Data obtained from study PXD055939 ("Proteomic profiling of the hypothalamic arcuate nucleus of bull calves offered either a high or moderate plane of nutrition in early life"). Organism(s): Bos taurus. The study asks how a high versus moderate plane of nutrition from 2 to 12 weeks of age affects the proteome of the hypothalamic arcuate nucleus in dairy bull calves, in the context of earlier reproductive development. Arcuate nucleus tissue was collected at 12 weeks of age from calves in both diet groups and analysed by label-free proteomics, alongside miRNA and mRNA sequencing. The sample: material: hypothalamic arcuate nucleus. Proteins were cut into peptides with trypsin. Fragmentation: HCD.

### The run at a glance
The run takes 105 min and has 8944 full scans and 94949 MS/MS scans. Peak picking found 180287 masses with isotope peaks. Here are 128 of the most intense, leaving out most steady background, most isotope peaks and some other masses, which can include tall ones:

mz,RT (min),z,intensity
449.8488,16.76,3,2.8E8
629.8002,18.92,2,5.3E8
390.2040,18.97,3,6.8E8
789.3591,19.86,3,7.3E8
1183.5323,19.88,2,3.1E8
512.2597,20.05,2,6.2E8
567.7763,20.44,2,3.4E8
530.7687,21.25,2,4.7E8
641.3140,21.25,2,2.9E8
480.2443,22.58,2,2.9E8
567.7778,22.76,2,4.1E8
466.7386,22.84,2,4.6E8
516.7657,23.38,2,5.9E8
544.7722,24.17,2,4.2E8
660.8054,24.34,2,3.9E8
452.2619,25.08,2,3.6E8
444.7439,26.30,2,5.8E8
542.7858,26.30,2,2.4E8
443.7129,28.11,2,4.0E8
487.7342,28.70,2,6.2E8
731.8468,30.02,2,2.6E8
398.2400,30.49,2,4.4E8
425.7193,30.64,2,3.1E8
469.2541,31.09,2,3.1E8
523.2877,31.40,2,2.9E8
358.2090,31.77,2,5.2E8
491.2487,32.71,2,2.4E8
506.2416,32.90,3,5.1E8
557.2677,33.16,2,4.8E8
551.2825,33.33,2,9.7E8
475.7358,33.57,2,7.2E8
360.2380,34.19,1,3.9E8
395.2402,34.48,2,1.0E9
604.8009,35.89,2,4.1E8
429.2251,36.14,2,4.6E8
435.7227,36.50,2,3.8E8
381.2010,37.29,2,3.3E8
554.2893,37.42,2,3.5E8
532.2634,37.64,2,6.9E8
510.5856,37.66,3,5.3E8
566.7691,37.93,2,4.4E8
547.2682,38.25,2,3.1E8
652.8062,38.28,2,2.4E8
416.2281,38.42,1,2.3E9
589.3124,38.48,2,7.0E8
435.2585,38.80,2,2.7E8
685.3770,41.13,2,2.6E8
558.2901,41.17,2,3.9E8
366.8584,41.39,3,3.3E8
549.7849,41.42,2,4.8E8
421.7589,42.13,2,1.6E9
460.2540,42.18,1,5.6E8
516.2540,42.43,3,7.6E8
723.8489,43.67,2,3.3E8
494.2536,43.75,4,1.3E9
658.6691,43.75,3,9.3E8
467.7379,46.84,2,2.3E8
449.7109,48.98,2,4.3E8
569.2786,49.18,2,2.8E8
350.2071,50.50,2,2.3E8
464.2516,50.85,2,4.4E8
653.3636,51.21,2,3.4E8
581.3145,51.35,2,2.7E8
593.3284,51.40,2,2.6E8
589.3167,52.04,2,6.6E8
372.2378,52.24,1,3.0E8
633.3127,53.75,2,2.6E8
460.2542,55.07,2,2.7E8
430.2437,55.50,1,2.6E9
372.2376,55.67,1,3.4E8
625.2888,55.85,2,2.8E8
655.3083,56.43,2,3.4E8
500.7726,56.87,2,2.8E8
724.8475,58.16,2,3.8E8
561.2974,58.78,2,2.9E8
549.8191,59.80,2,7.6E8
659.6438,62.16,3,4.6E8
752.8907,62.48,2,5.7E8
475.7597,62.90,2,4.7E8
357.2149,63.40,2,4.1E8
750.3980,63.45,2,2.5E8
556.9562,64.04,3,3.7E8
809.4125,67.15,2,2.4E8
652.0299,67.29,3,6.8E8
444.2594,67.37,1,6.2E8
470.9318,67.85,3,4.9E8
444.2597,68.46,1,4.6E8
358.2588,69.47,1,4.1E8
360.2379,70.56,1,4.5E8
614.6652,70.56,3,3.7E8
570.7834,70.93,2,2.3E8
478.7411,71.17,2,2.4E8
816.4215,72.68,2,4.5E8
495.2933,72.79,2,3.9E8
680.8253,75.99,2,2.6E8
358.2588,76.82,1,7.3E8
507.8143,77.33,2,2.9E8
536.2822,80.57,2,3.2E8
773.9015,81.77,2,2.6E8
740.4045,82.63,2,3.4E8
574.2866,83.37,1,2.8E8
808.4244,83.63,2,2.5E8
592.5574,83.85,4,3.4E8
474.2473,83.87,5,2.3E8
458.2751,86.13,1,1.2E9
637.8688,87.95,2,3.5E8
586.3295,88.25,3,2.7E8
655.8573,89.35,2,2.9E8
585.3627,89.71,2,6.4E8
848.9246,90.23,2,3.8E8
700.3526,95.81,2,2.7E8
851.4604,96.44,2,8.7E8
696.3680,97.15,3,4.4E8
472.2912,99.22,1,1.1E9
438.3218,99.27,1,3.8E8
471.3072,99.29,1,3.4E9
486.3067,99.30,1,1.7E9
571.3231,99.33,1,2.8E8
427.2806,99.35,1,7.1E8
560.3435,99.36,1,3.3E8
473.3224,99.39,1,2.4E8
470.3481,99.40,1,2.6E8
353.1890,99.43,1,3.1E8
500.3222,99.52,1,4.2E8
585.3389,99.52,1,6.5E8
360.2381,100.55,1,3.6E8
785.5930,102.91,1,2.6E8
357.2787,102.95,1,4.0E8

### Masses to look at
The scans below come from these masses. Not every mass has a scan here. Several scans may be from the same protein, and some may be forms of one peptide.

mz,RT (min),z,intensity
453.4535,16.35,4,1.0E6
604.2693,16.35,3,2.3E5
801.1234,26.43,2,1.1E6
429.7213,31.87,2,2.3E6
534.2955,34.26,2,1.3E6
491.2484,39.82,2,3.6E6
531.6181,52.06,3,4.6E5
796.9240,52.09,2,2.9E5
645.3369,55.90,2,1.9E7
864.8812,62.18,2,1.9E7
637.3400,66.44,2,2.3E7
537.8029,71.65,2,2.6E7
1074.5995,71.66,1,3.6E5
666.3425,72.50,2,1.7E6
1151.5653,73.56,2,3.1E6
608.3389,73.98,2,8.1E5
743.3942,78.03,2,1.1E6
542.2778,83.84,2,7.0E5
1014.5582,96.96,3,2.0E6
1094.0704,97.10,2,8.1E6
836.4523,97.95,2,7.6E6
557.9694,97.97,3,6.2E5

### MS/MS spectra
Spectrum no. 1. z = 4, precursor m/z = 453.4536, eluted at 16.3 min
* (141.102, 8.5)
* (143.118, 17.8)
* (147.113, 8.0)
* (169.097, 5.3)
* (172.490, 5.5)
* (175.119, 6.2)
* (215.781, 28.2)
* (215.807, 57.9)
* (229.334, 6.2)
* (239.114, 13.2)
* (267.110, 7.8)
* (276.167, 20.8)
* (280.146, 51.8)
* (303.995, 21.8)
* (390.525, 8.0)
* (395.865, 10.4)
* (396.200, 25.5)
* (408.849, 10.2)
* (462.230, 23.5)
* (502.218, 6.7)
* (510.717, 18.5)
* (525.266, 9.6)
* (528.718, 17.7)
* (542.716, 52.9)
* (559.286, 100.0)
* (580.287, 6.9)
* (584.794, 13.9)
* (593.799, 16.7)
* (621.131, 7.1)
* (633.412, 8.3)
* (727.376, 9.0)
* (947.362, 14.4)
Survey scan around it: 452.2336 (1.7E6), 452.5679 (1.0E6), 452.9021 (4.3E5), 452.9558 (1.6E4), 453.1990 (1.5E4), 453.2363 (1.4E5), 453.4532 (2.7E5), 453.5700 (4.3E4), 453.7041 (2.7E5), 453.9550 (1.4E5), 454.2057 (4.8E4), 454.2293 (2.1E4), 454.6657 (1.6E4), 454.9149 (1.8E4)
Fragment assignments: 141.102 [int(PA-CO)] | 169.097 [int(PA)] | 175.119 [y1] | 239.114 [int(EH-CO)] | 267.110 [int(EH)] | 276.167 [y2] | 280.146 [y5++] | 462.230 [y4] | 542.716 [b8++] | 559.286 [y5] | 727.376 [y7] | 947.362 [b7]
Suggested sequence: [Acetyl]-M[Oxidation]EHHQPEHPAPGETR
How sure: 90%
Source protein: Ubiquitin carboxyl-terminal hydrolase MINDY-1 (MINDY1, Q2KJ22)

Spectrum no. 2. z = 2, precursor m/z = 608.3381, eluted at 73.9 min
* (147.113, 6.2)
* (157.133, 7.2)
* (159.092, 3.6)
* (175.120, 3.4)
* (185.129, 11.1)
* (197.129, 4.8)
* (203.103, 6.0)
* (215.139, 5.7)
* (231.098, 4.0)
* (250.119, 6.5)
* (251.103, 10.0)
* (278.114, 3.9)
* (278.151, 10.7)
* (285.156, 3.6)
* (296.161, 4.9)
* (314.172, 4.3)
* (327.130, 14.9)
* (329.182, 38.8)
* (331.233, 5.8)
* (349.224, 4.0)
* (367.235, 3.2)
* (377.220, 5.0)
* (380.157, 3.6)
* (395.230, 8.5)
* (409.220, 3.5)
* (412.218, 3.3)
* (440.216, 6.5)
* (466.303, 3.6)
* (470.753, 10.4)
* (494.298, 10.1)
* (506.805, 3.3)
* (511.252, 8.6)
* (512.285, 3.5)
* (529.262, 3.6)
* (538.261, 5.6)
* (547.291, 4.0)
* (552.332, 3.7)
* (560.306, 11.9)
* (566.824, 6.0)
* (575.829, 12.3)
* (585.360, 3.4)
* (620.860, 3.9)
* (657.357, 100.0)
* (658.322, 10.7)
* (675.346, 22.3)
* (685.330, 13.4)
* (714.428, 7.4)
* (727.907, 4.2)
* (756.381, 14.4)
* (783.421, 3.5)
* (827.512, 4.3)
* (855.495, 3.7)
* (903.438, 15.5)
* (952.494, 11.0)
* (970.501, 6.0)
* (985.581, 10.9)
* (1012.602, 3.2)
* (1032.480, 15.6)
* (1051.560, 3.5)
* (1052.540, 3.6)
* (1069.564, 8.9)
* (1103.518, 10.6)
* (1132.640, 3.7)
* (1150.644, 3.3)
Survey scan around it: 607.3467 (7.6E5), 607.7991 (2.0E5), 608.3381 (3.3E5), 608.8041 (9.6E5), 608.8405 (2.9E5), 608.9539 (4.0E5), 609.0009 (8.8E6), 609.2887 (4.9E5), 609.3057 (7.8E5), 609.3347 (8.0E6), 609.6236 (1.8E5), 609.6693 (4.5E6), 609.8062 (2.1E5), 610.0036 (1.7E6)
Fragment assignments: 175.120 [y1] | 203.103 [a2] | 231.098 [b2] | 714.428 [y6] | 827.512 [y7] | 985.581 [y9]
Suggested sequence: TESALNALLQR
How sure: 90%
Source protein: Neuronal pentraxin 2 (NPTX2, A0AAA9SAB8)
Likely interfering peptide: IAEFAFEYAR (2+), giving 185.129 [b2] | 314.172 [b3] | 409.220 [y3] | 538.261 [y4] | 685.330 [y5] | 903.438 [y7] | 1032.480 [y8] | 1103.518 [y9]

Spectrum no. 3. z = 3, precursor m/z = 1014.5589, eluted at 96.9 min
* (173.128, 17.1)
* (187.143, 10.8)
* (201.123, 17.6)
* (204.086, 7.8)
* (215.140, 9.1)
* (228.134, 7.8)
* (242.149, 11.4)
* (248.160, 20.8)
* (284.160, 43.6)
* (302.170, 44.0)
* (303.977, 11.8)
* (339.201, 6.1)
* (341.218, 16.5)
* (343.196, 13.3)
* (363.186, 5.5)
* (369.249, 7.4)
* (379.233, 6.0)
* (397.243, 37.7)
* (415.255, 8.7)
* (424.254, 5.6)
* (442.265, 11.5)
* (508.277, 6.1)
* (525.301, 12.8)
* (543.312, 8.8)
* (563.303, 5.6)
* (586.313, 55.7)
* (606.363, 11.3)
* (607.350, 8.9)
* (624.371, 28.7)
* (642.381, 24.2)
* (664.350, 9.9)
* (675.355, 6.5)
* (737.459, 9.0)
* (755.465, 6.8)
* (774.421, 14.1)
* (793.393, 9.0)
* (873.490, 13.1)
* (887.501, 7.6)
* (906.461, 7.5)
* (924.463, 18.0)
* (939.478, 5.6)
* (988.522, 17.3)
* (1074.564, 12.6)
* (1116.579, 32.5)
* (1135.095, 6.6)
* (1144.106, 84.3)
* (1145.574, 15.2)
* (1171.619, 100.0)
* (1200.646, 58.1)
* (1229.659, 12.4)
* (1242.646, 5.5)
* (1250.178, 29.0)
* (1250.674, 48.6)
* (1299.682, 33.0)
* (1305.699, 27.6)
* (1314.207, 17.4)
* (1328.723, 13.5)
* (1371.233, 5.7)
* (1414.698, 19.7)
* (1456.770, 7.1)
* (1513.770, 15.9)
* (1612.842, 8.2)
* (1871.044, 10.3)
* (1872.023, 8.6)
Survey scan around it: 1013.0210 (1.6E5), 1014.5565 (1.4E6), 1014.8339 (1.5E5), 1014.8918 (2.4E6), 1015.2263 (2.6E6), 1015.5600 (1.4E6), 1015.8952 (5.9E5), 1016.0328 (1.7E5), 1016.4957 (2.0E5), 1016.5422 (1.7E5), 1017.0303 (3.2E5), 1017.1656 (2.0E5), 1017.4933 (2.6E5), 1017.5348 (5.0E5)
Fragment assignments: 173.128 [a2] | 187.143 [int(LT-CO)] | 201.123 [b2] | 215.140 [int(LT)] | 228.134 [int(QV)] | 242.149 [int(IQ)] | 248.160 [y2] | 284.160 [b3-H2O] | 302.170 [b3] | 339.201 [int(PIQ)] | 341.218 [int(IQV)] | 343.196 [int(TIQ)] | 363.186 [y3] | 379.233 [int(PPAL)] | 397.243 [b4-H2O] | 415.255 [b4] | 442.265 [int(TIQV)] | 508.277 [int(PPALE)] | 525.301 [b5-H2O] | 543.312 [b5] | 563.303 [y5] | 586.313 [y11++] | 624.371 [b6-H2O] | 642.381 [b6] | 664.350 [y6] | 675.355 [int(PIQAHQ)] | 737.459 [b7-H2O] | 755.465 [b7] | 793.393 [y7] | 939.478 [y18++] | 1074.564 [y10] | 1135.095 [y22-H2O++] | 1144.106 [y22++] | 1171.619 [y11] | 1200.646 [y23++] | 1242.646 [y12] | 1250.178 [y24++] | 1250.674 [y24++ isotope] | 1299.682 [y13] | 1305.699 [y25-NH3++] | 1314.207 [y25++] | 1414.698 [y14] | 1513.770 [y15] | 1612.842 [y16] | 1871.044 [b18]
Suggested sequence: SLTIQVIPIQAHQVVDGAPPALETSLDTK
How sure: 99%
Source protein: Glial fibrillary acidic protein (GFAP, A0A3Q1MHT3)

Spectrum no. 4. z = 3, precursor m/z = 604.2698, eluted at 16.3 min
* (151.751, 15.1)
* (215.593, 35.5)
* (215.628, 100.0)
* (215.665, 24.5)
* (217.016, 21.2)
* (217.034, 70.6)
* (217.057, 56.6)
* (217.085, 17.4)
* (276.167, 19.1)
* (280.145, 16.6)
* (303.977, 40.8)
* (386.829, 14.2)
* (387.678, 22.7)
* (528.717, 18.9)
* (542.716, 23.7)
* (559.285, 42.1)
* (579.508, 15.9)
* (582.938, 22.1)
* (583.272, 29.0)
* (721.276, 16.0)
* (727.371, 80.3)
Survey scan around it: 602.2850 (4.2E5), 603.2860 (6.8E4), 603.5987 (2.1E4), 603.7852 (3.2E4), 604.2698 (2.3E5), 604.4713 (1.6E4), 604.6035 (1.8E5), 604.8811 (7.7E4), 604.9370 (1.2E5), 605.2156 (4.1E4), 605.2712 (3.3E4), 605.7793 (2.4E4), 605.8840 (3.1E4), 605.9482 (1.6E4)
Same neutral mass as scan 1, at another charge and at about the same time. The peaks in common include scan 1's b8++, y2, y5, y5++ and y7.
Fragment assignments: 276.167 [y2] | 280.145 [y5++] | 542.716 [b8++] | 559.285 [y5] | 582.938 [precursor-CH4SO+++] | 583.272 [precursor-CH4SO+++ isotope] | 721.276 [b5] | 727.371 [y7]
Suggested sequence: [Acetyl]-M[Oxidation]EHHQPEHPAPGETR
How sure: 90%
Source protein: Ubiquitin carboxyl-terminal hydrolase MINDY-1 (MINDY1, Q2KJ22)

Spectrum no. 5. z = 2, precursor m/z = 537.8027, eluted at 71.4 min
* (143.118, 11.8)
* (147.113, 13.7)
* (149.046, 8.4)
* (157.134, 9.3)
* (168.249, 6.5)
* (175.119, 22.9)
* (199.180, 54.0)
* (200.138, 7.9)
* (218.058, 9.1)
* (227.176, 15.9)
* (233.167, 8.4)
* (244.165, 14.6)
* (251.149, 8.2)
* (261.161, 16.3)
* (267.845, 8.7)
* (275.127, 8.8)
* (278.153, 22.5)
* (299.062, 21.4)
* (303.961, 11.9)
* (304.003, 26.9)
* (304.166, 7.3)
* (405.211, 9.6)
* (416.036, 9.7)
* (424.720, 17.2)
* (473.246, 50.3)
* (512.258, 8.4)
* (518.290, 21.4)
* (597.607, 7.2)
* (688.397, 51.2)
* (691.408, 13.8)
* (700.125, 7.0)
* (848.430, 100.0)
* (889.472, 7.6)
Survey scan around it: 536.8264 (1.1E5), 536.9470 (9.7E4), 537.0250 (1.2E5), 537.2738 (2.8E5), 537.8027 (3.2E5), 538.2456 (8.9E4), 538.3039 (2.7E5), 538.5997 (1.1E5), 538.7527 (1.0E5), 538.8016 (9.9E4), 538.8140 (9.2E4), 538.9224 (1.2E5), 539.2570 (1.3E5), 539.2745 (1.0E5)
Fragment assignments: 175.119 [y1] | 199.180 [a2] | 218.058 [int(C[Carbamidomethyl]G)] | 227.176 [b2] | 304.166 [y2] | 405.211 [y3] | 424.720 [y7++] | 518.290 [y4] | 688.397 [y6] | 848.430 [y7]
Suggested sequence: LLC[Carbamidomethyl]GLLTER
How sure: 99%
Source protein: Macrophage migration inhibitory factor (MIF, P80177)

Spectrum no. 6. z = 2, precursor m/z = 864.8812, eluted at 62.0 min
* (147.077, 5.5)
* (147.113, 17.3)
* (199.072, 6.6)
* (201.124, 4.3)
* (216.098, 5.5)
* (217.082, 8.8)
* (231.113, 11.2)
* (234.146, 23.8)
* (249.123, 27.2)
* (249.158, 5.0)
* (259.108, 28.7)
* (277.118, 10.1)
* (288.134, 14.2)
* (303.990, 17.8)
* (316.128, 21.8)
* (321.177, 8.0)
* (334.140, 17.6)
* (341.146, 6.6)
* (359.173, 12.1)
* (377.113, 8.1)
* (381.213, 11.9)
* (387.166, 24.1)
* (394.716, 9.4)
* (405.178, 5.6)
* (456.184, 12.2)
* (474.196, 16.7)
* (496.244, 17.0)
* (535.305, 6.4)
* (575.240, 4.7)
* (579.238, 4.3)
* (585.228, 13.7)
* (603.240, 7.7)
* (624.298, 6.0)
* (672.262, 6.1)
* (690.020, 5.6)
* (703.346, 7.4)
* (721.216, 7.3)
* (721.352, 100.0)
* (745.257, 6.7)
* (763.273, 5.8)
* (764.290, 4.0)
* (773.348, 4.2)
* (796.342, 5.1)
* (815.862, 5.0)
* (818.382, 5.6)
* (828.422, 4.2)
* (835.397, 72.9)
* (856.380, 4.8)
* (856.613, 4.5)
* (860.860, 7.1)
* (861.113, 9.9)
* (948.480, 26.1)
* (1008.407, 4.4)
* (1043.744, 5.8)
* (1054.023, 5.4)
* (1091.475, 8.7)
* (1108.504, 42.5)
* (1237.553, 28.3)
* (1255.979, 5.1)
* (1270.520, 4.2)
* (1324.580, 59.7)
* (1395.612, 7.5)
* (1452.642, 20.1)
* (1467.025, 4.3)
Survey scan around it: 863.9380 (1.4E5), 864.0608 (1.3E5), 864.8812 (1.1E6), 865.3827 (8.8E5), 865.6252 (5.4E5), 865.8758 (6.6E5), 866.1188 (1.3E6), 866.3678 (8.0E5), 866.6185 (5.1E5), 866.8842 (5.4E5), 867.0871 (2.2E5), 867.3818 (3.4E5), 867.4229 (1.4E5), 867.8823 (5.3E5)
Fragment assignments: 147.113 [y1] | 199.072 [int(SE-H2O)] | 216.098 [int(GAS)] | 217.082 [int(SE)] | 234.146 [y2] | 249.123 [a2] | 259.108 [b2-H2O] | 277.118 [b2] | 316.128 [b3-H2O] | 334.140 [b3] | 341.146 [int(PQD)] | 377.113 [int(SEC[Carbamidomethyl])] | 381.213 [y3] | 387.166 [b4-H2O] | 405.178 [b4] | 474.196 [b5-H2O] | 496.244 [y4] | 603.240 [b6-H2O] | 624.298 [y5] | 703.346 [y6-H2O] | 721.352 [y6] | 763.273 [b7-H2O] | 835.397 [y7] | 948.480 [y8] | 1008.407 [b9] | 1091.475 [y9-NH3] | 1108.504 [y9] | 1237.553 [y10] | 1324.580 [y11] | 1395.612 [y12] | 1452.642 [y13]
Suggested sequence: EFGASEC[Carbamidomethyl]INPQDFSK
How sure: 99%
Source protein: Alcohol dehydrogenase class-3 (ADH5, Q3ZC42)

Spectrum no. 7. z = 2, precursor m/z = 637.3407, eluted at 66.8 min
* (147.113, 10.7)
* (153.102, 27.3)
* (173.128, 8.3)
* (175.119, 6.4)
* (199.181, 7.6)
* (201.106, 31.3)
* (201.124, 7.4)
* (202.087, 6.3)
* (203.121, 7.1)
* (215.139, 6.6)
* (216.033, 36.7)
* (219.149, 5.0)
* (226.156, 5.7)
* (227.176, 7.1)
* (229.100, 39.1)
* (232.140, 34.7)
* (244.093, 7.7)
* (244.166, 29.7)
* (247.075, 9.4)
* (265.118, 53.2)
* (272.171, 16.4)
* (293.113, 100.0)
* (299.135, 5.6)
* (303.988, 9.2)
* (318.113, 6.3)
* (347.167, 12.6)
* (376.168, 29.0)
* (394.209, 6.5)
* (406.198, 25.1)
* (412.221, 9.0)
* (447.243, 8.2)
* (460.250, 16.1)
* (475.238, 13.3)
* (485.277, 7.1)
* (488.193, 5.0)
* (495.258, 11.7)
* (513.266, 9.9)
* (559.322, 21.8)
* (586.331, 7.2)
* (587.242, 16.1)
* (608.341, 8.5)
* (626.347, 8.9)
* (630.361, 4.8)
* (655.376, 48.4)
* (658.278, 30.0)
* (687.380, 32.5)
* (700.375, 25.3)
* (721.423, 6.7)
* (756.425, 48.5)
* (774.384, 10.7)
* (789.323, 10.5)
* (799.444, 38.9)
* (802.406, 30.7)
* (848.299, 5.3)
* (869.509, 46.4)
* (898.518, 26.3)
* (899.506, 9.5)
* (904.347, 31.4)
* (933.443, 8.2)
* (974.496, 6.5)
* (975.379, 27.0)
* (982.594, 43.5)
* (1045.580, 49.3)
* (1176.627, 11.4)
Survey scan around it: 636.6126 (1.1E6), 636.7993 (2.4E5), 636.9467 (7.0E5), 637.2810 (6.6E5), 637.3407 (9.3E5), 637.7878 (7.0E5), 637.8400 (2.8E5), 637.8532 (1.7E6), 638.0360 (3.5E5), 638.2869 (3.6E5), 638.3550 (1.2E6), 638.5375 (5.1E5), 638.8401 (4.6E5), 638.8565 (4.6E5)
Fragment assignments: 175.119 [y1] | 201.106 [a2] | 229.100 [b2] | 272.171 [y2] | 376.168 [b3] | 412.221 [int(TNVP)] | 447.243 [a4] | 475.238 [b4] | 485.277 [y4] | 586.331 [y5] | 700.375 [y6] | 799.444 [y7] | 898.518 [y8] | 1045.580 [y9] | 1176.627 [y10]
Suggested sequence: PMFVVNTNVPR
How sure: 99%
Source protein: Macrophage migration inhibitory factor (MIF, P80177)
Likely interfering peptide: RDAEDAMDAMDGAVLDGR (3+), giving 232.140 [y2] | 347.167 [y3] | 460.250 [y4] | 559.322 [y5] | 587.242 [b5] | 630.361 [y6] | 658.278 [b6] | 687.380 [y7] | 789.323 [b7] | 802.406 [y8] | 904.347 [b8] | 933.443 [y9] | 975.379 [b9]

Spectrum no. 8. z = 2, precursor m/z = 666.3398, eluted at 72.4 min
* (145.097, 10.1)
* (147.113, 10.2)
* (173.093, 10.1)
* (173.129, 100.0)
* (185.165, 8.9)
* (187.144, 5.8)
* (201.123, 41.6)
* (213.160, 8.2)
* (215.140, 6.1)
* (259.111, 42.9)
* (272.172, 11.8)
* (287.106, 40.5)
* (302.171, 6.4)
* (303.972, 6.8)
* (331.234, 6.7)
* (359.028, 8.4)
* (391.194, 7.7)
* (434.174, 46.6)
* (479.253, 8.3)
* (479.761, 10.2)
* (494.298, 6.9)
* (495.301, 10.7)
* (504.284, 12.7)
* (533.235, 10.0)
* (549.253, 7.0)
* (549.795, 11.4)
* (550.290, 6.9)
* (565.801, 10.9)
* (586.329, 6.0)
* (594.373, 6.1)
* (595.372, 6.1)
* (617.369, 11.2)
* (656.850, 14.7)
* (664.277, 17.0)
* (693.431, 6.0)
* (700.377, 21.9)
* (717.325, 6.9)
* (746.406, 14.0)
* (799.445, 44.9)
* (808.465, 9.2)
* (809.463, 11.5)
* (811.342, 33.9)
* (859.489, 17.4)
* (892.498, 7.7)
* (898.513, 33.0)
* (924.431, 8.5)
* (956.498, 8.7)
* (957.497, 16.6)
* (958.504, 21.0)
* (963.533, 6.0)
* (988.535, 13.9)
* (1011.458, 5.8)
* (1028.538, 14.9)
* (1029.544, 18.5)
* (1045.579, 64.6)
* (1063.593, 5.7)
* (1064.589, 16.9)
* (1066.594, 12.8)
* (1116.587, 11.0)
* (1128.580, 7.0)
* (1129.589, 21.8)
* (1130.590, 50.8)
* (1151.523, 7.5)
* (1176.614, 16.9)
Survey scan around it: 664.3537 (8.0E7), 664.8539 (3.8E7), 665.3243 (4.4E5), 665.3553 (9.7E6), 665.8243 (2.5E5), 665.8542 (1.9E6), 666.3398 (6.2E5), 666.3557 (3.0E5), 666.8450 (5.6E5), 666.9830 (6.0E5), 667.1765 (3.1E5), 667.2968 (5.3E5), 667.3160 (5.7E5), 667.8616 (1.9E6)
Against scan 7, the neutral mass is about 58.00 Da heavier. Shared peaks include that scan's y2, y5, y6, y7, y8 and y9. Moved by the same mass: scan 7's b2 to 287.106, b3 to 434.174, b4 to 533.235.
Fragment assignments: 259.111 [a2] | 272.172 [y2] | 287.106 [b2] | 434.174 [b3] | 533.235 [b4] | 586.329 [y5] | 700.377 [y6] | 799.445 [y7] | 898.513 [y8] | 1028.538 [y9-NH3] | 1029.544 [y9-NH3 isotope] | 1045.579 [y9]
Suggested sequence: [Acetyl]-PM[Oxidation]FVVNTNVPR
How sure: 99%
Source protein: Macrophage migration inhibitory factor (MIF, P80177)

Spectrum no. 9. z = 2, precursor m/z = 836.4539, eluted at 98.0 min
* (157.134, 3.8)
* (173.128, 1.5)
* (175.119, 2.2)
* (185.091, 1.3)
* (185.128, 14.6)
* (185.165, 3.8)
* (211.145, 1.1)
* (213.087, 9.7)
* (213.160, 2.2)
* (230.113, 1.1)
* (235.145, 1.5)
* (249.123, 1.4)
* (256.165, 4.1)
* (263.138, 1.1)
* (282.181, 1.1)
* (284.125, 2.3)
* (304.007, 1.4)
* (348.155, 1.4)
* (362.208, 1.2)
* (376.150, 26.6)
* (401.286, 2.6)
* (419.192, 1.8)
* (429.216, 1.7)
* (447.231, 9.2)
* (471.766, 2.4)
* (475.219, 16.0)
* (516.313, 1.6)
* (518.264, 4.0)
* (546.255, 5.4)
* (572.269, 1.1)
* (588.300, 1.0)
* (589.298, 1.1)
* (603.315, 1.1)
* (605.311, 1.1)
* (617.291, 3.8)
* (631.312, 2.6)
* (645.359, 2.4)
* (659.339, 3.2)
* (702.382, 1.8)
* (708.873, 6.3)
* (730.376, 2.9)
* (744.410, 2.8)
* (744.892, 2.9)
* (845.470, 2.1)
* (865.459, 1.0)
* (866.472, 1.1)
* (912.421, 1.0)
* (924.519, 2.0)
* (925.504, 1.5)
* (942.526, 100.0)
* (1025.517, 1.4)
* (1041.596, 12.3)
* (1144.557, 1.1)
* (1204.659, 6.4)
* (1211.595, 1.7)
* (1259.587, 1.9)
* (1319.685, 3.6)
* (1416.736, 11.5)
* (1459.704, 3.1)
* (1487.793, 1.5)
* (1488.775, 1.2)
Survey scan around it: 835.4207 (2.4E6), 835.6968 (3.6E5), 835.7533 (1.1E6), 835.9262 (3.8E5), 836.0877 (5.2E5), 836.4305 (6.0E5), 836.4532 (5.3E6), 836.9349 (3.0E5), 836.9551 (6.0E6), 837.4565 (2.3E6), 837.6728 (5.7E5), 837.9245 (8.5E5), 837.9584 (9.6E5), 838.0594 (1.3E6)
Fragment assignments: 157.134 [a2] | 175.119 [y1] | 185.091 [int(PD-CO)] | 185.128 [b2] | 213.087 [int(PD)] | 235.145 [int(YV-CO)] | 256.165 [b3] | 263.138 [int(YV)] | 284.125 [int(APD)] | 376.150 [int(PDY)] | 401.286 [y3] | 471.766 [y8++] | 475.219 [int(PDYV)] | 516.313 [y4] | 572.269 [int(PDYVP)] | 603.315 [a6] | 631.312 [b6] | 645.359 [y5] | 702.382 [a7] | 708.873 [y12++] | 730.376 [b7] | 845.470 [y7] | 924.519 [y8-H2O] | 925.504 [y8-NH3] | 942.526 [y8] | 1041.596 [y9] | 1204.659 [y10] | 1319.685 [y11] | 1416.736 [y12]
Suggested sequence: IAAPDYVPTVEDILR
How sure: 99%
Source protein: G protein subunit alpha z (RSPH14, G3N0K2)

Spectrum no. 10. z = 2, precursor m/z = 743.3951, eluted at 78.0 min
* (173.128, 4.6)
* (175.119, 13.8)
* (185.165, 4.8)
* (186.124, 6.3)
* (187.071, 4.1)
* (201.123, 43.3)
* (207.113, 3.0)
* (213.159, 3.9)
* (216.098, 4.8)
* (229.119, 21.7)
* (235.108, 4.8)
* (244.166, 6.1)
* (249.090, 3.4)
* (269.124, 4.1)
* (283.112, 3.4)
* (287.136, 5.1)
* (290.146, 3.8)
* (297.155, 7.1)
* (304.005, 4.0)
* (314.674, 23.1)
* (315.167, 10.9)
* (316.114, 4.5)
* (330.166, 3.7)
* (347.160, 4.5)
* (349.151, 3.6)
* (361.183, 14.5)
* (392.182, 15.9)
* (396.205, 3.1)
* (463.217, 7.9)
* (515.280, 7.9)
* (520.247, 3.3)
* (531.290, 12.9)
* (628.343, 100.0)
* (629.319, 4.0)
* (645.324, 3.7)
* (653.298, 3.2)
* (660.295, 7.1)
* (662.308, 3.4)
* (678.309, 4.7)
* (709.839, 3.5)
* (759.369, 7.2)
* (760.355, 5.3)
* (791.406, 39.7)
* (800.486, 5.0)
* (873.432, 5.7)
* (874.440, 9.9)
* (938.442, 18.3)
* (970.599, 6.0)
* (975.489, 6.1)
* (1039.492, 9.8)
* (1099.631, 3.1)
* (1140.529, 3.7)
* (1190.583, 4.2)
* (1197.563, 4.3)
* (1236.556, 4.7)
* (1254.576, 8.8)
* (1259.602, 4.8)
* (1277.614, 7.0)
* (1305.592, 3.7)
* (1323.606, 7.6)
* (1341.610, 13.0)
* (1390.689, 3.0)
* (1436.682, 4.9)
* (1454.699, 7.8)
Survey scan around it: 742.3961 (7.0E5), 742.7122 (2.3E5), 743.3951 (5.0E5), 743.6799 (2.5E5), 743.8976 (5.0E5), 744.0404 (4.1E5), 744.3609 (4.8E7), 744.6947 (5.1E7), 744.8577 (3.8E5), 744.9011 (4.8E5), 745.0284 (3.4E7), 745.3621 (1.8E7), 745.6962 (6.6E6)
Fragment assignments: 187.071 [b2] | 244.166 [y2] | 316.114 [b3] | 800.486 [y8] | 970.599 [y10] | 1099.631 [y11]
Suggested sequence: DAEAEGLSAATLLPK
How sure: 90%
Source protein: Prenylated Rab acceptor protein 1 (RABAC1, Q1RMH4)
Likely interfering peptide: DLYANTVLSGGTTM[Oxidation]YPGIADR (3+), giving 175.119 [y1] | 229.119 [b2] | 290.146 [y2] | 361.183 [y3] | 392.182 [b3] | 463.217 [b4] | 531.290 [y5] | 628.343 [y6] | 678.309 [b6] | 791.406 [y7] | 938.442 [y8] | 1039.492 [y9] | 1140.529 [y10] | 1197.563 [y11] | 1254.576 [y12] | 1341.610 [y13] | 1454.699 [y14]

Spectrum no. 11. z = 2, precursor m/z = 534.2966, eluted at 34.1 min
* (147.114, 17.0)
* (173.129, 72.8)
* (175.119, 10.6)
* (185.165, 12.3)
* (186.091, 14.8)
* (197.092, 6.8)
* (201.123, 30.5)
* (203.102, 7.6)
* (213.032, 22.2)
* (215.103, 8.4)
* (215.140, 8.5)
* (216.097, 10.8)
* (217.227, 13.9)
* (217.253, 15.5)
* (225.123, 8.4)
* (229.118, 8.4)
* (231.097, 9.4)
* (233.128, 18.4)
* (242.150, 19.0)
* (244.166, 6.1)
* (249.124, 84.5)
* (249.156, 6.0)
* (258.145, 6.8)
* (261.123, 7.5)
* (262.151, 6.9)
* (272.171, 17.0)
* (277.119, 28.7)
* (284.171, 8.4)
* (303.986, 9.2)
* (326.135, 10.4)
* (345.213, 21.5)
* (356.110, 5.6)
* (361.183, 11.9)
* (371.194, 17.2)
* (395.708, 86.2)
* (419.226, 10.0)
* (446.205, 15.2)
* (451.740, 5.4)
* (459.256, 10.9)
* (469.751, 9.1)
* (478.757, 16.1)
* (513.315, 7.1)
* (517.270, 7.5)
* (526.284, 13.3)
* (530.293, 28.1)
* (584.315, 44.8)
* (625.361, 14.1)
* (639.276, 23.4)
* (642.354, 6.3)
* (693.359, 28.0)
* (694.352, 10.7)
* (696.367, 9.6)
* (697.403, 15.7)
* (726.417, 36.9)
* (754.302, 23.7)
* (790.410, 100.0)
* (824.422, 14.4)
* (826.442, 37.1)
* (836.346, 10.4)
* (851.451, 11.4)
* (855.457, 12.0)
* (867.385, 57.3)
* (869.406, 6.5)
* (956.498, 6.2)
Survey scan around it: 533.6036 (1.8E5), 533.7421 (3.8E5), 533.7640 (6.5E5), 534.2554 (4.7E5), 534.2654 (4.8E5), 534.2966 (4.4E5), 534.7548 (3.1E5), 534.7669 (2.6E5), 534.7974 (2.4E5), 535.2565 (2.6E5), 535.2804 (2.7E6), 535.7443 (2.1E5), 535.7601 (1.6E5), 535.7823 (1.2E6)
Fragment assignments: 175.119 [y1] | 225.123 [b2-NH3] | 242.150 [b2] | 272.171 [y2] | 371.194 [b3] | 584.315 [y5] | 697.403 [y6] | 826.442 [y7]
Suggested sequence: LQELPQSPR
How sure: 90%
Source protein: Ubiquitin carboxyl-terminal hydrolase MINDY-1 (MINDY1, Q2KJ22)

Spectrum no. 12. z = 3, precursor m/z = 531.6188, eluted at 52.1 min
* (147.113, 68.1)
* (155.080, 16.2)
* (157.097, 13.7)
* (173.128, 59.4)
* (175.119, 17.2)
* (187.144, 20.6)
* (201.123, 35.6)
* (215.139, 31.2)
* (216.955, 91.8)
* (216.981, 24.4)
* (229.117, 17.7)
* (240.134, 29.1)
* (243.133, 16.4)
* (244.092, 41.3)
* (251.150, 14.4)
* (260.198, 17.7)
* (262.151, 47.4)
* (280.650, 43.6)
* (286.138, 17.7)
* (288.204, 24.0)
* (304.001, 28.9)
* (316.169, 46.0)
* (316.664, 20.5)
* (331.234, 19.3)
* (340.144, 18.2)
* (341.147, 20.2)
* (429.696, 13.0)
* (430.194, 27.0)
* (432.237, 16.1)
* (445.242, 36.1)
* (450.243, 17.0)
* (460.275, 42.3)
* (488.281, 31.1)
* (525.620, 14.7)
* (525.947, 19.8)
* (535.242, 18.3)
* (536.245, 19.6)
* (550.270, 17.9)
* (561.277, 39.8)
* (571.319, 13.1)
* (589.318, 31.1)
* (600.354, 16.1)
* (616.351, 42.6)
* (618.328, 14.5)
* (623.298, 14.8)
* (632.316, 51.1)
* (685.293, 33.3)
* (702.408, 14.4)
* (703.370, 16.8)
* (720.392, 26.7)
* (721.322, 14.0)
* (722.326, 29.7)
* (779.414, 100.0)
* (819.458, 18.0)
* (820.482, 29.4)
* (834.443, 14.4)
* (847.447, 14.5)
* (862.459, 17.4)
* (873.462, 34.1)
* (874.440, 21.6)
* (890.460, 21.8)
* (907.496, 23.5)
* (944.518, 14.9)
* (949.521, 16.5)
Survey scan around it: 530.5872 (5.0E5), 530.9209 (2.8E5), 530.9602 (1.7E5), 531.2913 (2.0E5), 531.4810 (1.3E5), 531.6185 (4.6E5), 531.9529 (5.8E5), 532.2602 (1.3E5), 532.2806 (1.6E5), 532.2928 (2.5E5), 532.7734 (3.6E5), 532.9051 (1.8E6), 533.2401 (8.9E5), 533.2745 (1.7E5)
Fragment assignments: 147.113 [y1] | 260.198 [y2] | 280.650 [b5-H2O++] | 316.169 [b6-H2O++] | 316.664 [b6-NH3++] | 331.234 [y3] | 432.237 [b4-H2O] | 450.243 [b4] | 460.275 [y4] | 525.620 [precursor-H2O+++] | 525.947 [precursor-NH3+++] | 561.277 [b5-NH3] | 571.319 [y5-H2O] | 589.318 [y5] | 623.298 [b12-NH3++] | 632.316 [b6-NH3] | 702.408 [y6] | 720.392 [b7] | 873.462 [y8] | 944.518 [y9]
Suggested sequence: QALHQAAGNLEEALK
How sure: 99%
Source protein: Negative regulator of ubiquitin like proteins 1 (NUB1, A0ABI0NXB6)

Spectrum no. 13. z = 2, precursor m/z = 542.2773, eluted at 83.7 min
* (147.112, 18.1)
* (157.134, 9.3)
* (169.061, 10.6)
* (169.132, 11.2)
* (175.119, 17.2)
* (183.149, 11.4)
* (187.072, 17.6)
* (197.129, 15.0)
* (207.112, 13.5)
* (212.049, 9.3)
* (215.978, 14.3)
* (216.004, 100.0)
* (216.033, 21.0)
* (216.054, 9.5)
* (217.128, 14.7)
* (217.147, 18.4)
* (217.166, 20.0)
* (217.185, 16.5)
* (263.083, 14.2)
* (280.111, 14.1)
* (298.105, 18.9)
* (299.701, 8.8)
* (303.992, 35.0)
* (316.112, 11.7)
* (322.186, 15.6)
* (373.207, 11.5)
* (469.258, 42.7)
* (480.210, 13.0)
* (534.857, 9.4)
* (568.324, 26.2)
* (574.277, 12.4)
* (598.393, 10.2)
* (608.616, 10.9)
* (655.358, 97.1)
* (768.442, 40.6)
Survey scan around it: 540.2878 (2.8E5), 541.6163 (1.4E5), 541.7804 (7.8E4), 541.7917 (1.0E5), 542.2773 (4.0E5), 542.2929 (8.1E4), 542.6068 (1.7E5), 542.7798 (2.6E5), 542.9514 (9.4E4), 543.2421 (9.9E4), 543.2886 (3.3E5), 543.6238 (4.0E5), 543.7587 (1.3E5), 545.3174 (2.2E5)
Fragment assignments: 169.061 [b2-H2O] | 175.119 [y1] | 187.072 [b2] | 298.105 [b3-H2O] | 316.112 [b3] | 322.186 [y2] | 469.258 [y3] | 568.324 [y4] | 655.358 [y5] | 768.442 [y6]
Suggested sequence: EGELSVFFR
How sure: 99%
Source protein: Ubiquitin carboxyl-terminal hydrolase MINDY-1 (MINDY1, Q2KJ22)

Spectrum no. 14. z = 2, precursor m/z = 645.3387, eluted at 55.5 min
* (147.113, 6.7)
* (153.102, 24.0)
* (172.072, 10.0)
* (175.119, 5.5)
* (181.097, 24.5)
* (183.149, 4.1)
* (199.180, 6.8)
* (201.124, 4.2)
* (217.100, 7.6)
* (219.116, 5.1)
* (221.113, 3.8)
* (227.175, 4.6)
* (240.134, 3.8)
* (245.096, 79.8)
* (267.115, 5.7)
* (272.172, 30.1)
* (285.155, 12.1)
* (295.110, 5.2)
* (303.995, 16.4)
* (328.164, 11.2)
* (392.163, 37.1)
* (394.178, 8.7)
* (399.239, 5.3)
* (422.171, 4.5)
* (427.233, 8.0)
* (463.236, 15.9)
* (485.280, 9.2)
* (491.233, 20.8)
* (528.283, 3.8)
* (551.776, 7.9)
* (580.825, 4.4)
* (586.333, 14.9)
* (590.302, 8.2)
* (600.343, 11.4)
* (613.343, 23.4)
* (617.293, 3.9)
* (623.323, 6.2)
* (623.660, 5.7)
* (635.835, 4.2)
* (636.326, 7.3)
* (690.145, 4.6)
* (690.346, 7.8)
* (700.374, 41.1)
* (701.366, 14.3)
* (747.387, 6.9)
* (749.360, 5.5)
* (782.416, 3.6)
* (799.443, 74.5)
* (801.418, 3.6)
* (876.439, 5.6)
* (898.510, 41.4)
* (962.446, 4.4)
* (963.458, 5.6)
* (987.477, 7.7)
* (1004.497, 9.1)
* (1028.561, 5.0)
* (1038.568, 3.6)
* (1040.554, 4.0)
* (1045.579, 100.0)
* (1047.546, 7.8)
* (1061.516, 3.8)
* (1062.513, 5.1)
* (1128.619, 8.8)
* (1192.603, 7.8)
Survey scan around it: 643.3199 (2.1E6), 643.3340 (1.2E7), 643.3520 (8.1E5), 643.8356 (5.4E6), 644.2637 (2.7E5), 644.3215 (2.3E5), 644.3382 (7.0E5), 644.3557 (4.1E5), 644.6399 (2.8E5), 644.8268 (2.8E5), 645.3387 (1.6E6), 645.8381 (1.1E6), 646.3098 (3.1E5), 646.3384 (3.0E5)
Compared with scan 7, the neutral mass is about 16.00 Da heavier. The peaks in common include that scan's y1, y2, y4, y5, y6, y7, y8 and y9. Moved by the same mass: scan 7's b2 to 245.096, b3 to 392.163, b4 to 491.233.
Fragment assignments: 175.119 [y1] | 181.097 [b2-CH4SO] | 217.100 [a2] | 245.096 [b2] | 267.115 [int(M[Oxidation]F-CO)] | 272.172 [y2] | 285.155 [y5-NH3++] | 295.110 [int(M[Oxidation]F)] | 328.164 [b3-CH4SO] | 392.163 [b3] | 394.178 [int(M[Oxidation]FV)] | 427.233 [b4-CH4SO] | 463.236 [a4] | 485.280 [y4] | 491.233 [b4] | 586.333 [y5] | 590.302 [b5] | 613.343 [precursor-CH4SO++] | 636.326 [precursor-H2O++] | 700.374 [y6] | 782.416 [y7-NH3] | 799.443 [y7] | 898.510 [y8] | 1028.561 [y9-NH3] | 1045.579 [y9] | 1128.619 [y10-CH4SO]
Suggested sequence: PM[Oxidation]FVVNTNVPR
How sure: 99%
Source protein: Macrophage migration inhibitory factor (MIF, P80177)

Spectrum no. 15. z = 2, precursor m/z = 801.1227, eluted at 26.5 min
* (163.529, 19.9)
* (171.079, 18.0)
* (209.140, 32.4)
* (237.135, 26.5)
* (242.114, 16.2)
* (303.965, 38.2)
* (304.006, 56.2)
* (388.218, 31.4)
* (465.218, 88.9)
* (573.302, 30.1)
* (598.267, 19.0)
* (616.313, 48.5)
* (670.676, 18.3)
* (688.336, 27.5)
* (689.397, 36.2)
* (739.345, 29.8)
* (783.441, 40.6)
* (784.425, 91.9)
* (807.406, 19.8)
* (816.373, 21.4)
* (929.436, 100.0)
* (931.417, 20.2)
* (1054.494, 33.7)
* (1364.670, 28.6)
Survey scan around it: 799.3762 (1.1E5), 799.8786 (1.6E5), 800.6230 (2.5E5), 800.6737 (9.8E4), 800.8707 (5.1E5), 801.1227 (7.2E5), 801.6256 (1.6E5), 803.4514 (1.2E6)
Fragment assignments: no assignments
Suggested sequence: unidentified

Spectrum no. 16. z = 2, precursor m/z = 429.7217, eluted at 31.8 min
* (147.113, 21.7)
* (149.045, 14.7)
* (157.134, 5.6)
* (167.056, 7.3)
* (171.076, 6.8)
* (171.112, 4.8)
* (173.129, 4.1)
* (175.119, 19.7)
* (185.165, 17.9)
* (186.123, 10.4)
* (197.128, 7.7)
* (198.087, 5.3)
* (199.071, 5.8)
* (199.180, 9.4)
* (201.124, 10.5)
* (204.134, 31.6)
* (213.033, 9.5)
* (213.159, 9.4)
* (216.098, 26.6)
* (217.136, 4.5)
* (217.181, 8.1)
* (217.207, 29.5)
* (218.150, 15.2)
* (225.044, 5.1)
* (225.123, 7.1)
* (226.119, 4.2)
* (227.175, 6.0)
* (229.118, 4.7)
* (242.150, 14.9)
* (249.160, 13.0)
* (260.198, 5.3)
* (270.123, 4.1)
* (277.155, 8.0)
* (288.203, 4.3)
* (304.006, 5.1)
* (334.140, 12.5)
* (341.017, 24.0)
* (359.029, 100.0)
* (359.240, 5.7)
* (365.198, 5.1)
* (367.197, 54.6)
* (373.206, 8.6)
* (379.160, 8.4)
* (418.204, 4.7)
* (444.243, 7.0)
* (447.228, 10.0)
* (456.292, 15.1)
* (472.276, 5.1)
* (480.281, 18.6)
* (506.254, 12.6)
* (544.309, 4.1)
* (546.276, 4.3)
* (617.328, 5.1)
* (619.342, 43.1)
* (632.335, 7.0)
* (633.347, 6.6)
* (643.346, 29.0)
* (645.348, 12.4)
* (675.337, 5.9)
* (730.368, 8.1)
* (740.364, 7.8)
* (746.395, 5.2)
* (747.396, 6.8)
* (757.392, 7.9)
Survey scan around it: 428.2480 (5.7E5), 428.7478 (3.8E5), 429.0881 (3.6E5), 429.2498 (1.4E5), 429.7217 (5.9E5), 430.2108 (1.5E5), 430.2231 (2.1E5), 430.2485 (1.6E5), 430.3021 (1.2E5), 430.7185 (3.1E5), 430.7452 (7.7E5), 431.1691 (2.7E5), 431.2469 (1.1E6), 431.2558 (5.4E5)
Fragment assignments: 147.113 [y1] | 186.123 [y2-H2O] | 198.087 [b2-H2O] | 199.071 [b2-NH3] | 204.134 [y2] | 216.098 [b2] | 367.197 [y3] | 379.160 [b3] | 480.281 [y4] | 643.346 [y5] | 740.364 [y6-NH3] | 757.392 [y6]
Suggested sequence: TNYLYGK
How sure: 99%
Source protein: Neuronal pentraxin 2 (NPTX2, A0AAA9SAB8)

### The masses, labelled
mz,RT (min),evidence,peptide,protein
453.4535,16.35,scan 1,[Acetyl]-M[Oxidation]EHHQPEHPAPGETR,MINDY1
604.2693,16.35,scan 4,[Acetyl]-M[Oxidation]EHHQPEHPAPGETR,MINDY1
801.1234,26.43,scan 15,unlabelled,-
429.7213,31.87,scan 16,TNYLYGK,NPTX2
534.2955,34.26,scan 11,LQELPQSPR,MINDY1
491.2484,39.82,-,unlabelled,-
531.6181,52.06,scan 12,QALHQAAGNLEEALK,NUB1
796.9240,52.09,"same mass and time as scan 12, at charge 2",QALHQAAGNLEEALK,NUB1
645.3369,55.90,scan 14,PM[Oxidation]FVVNTNVPR,MIF
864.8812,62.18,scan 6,EFGASEC[Carbamidomethyl]INPQDFSK,ADH5
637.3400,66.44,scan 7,PMFVVNTNVPR,MIF
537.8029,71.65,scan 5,LLC[Carbamidomethyl]GLLTER,MIF
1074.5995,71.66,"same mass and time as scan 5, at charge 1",LLC[Carbamidomethyl]GLLTER,MIF
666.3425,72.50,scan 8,[Acetyl]-PM[Oxidation]FVVNTNVPR,MIF
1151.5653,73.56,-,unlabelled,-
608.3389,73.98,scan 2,TESALNALLQR,NPTX2
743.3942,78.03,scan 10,DAEAEGLSAATLLPK,RABAC1
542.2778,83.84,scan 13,EGELSVFFR,MINDY1
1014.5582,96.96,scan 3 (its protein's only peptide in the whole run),SLTIQVIPIQAHQVVDGAPPALETSLDTK,GFAP (rests on one peptide)
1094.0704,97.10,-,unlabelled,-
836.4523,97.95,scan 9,IAAPDYVPTVEDILR,RSPH14
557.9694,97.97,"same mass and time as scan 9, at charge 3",IAAPDYVPTVEDILR,RSPH14

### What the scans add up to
- Scans 1, 4, 11 and 13: 3 peptides of Ubiquitin carboxyl-terminal hydrolase MINDY-1 (MINDY1, Q2KJ22). These scans cover residues 1-15, 97-105 and 308-316 of its 469 residues.
- Scans 2 and 16: 2 peptides of Neuronal pentraxin 2 (NPTX2, A0AAA9SAB8). These scans cover residues 198-208 and 233-239 of its 453 residues.
- Scans 5, 7, 8 and 14: 2 peptides of Macrophage migration inhibitory factor (MIF, P80177). These scans cover residues 2-12 and 79-87 of its 115 residues.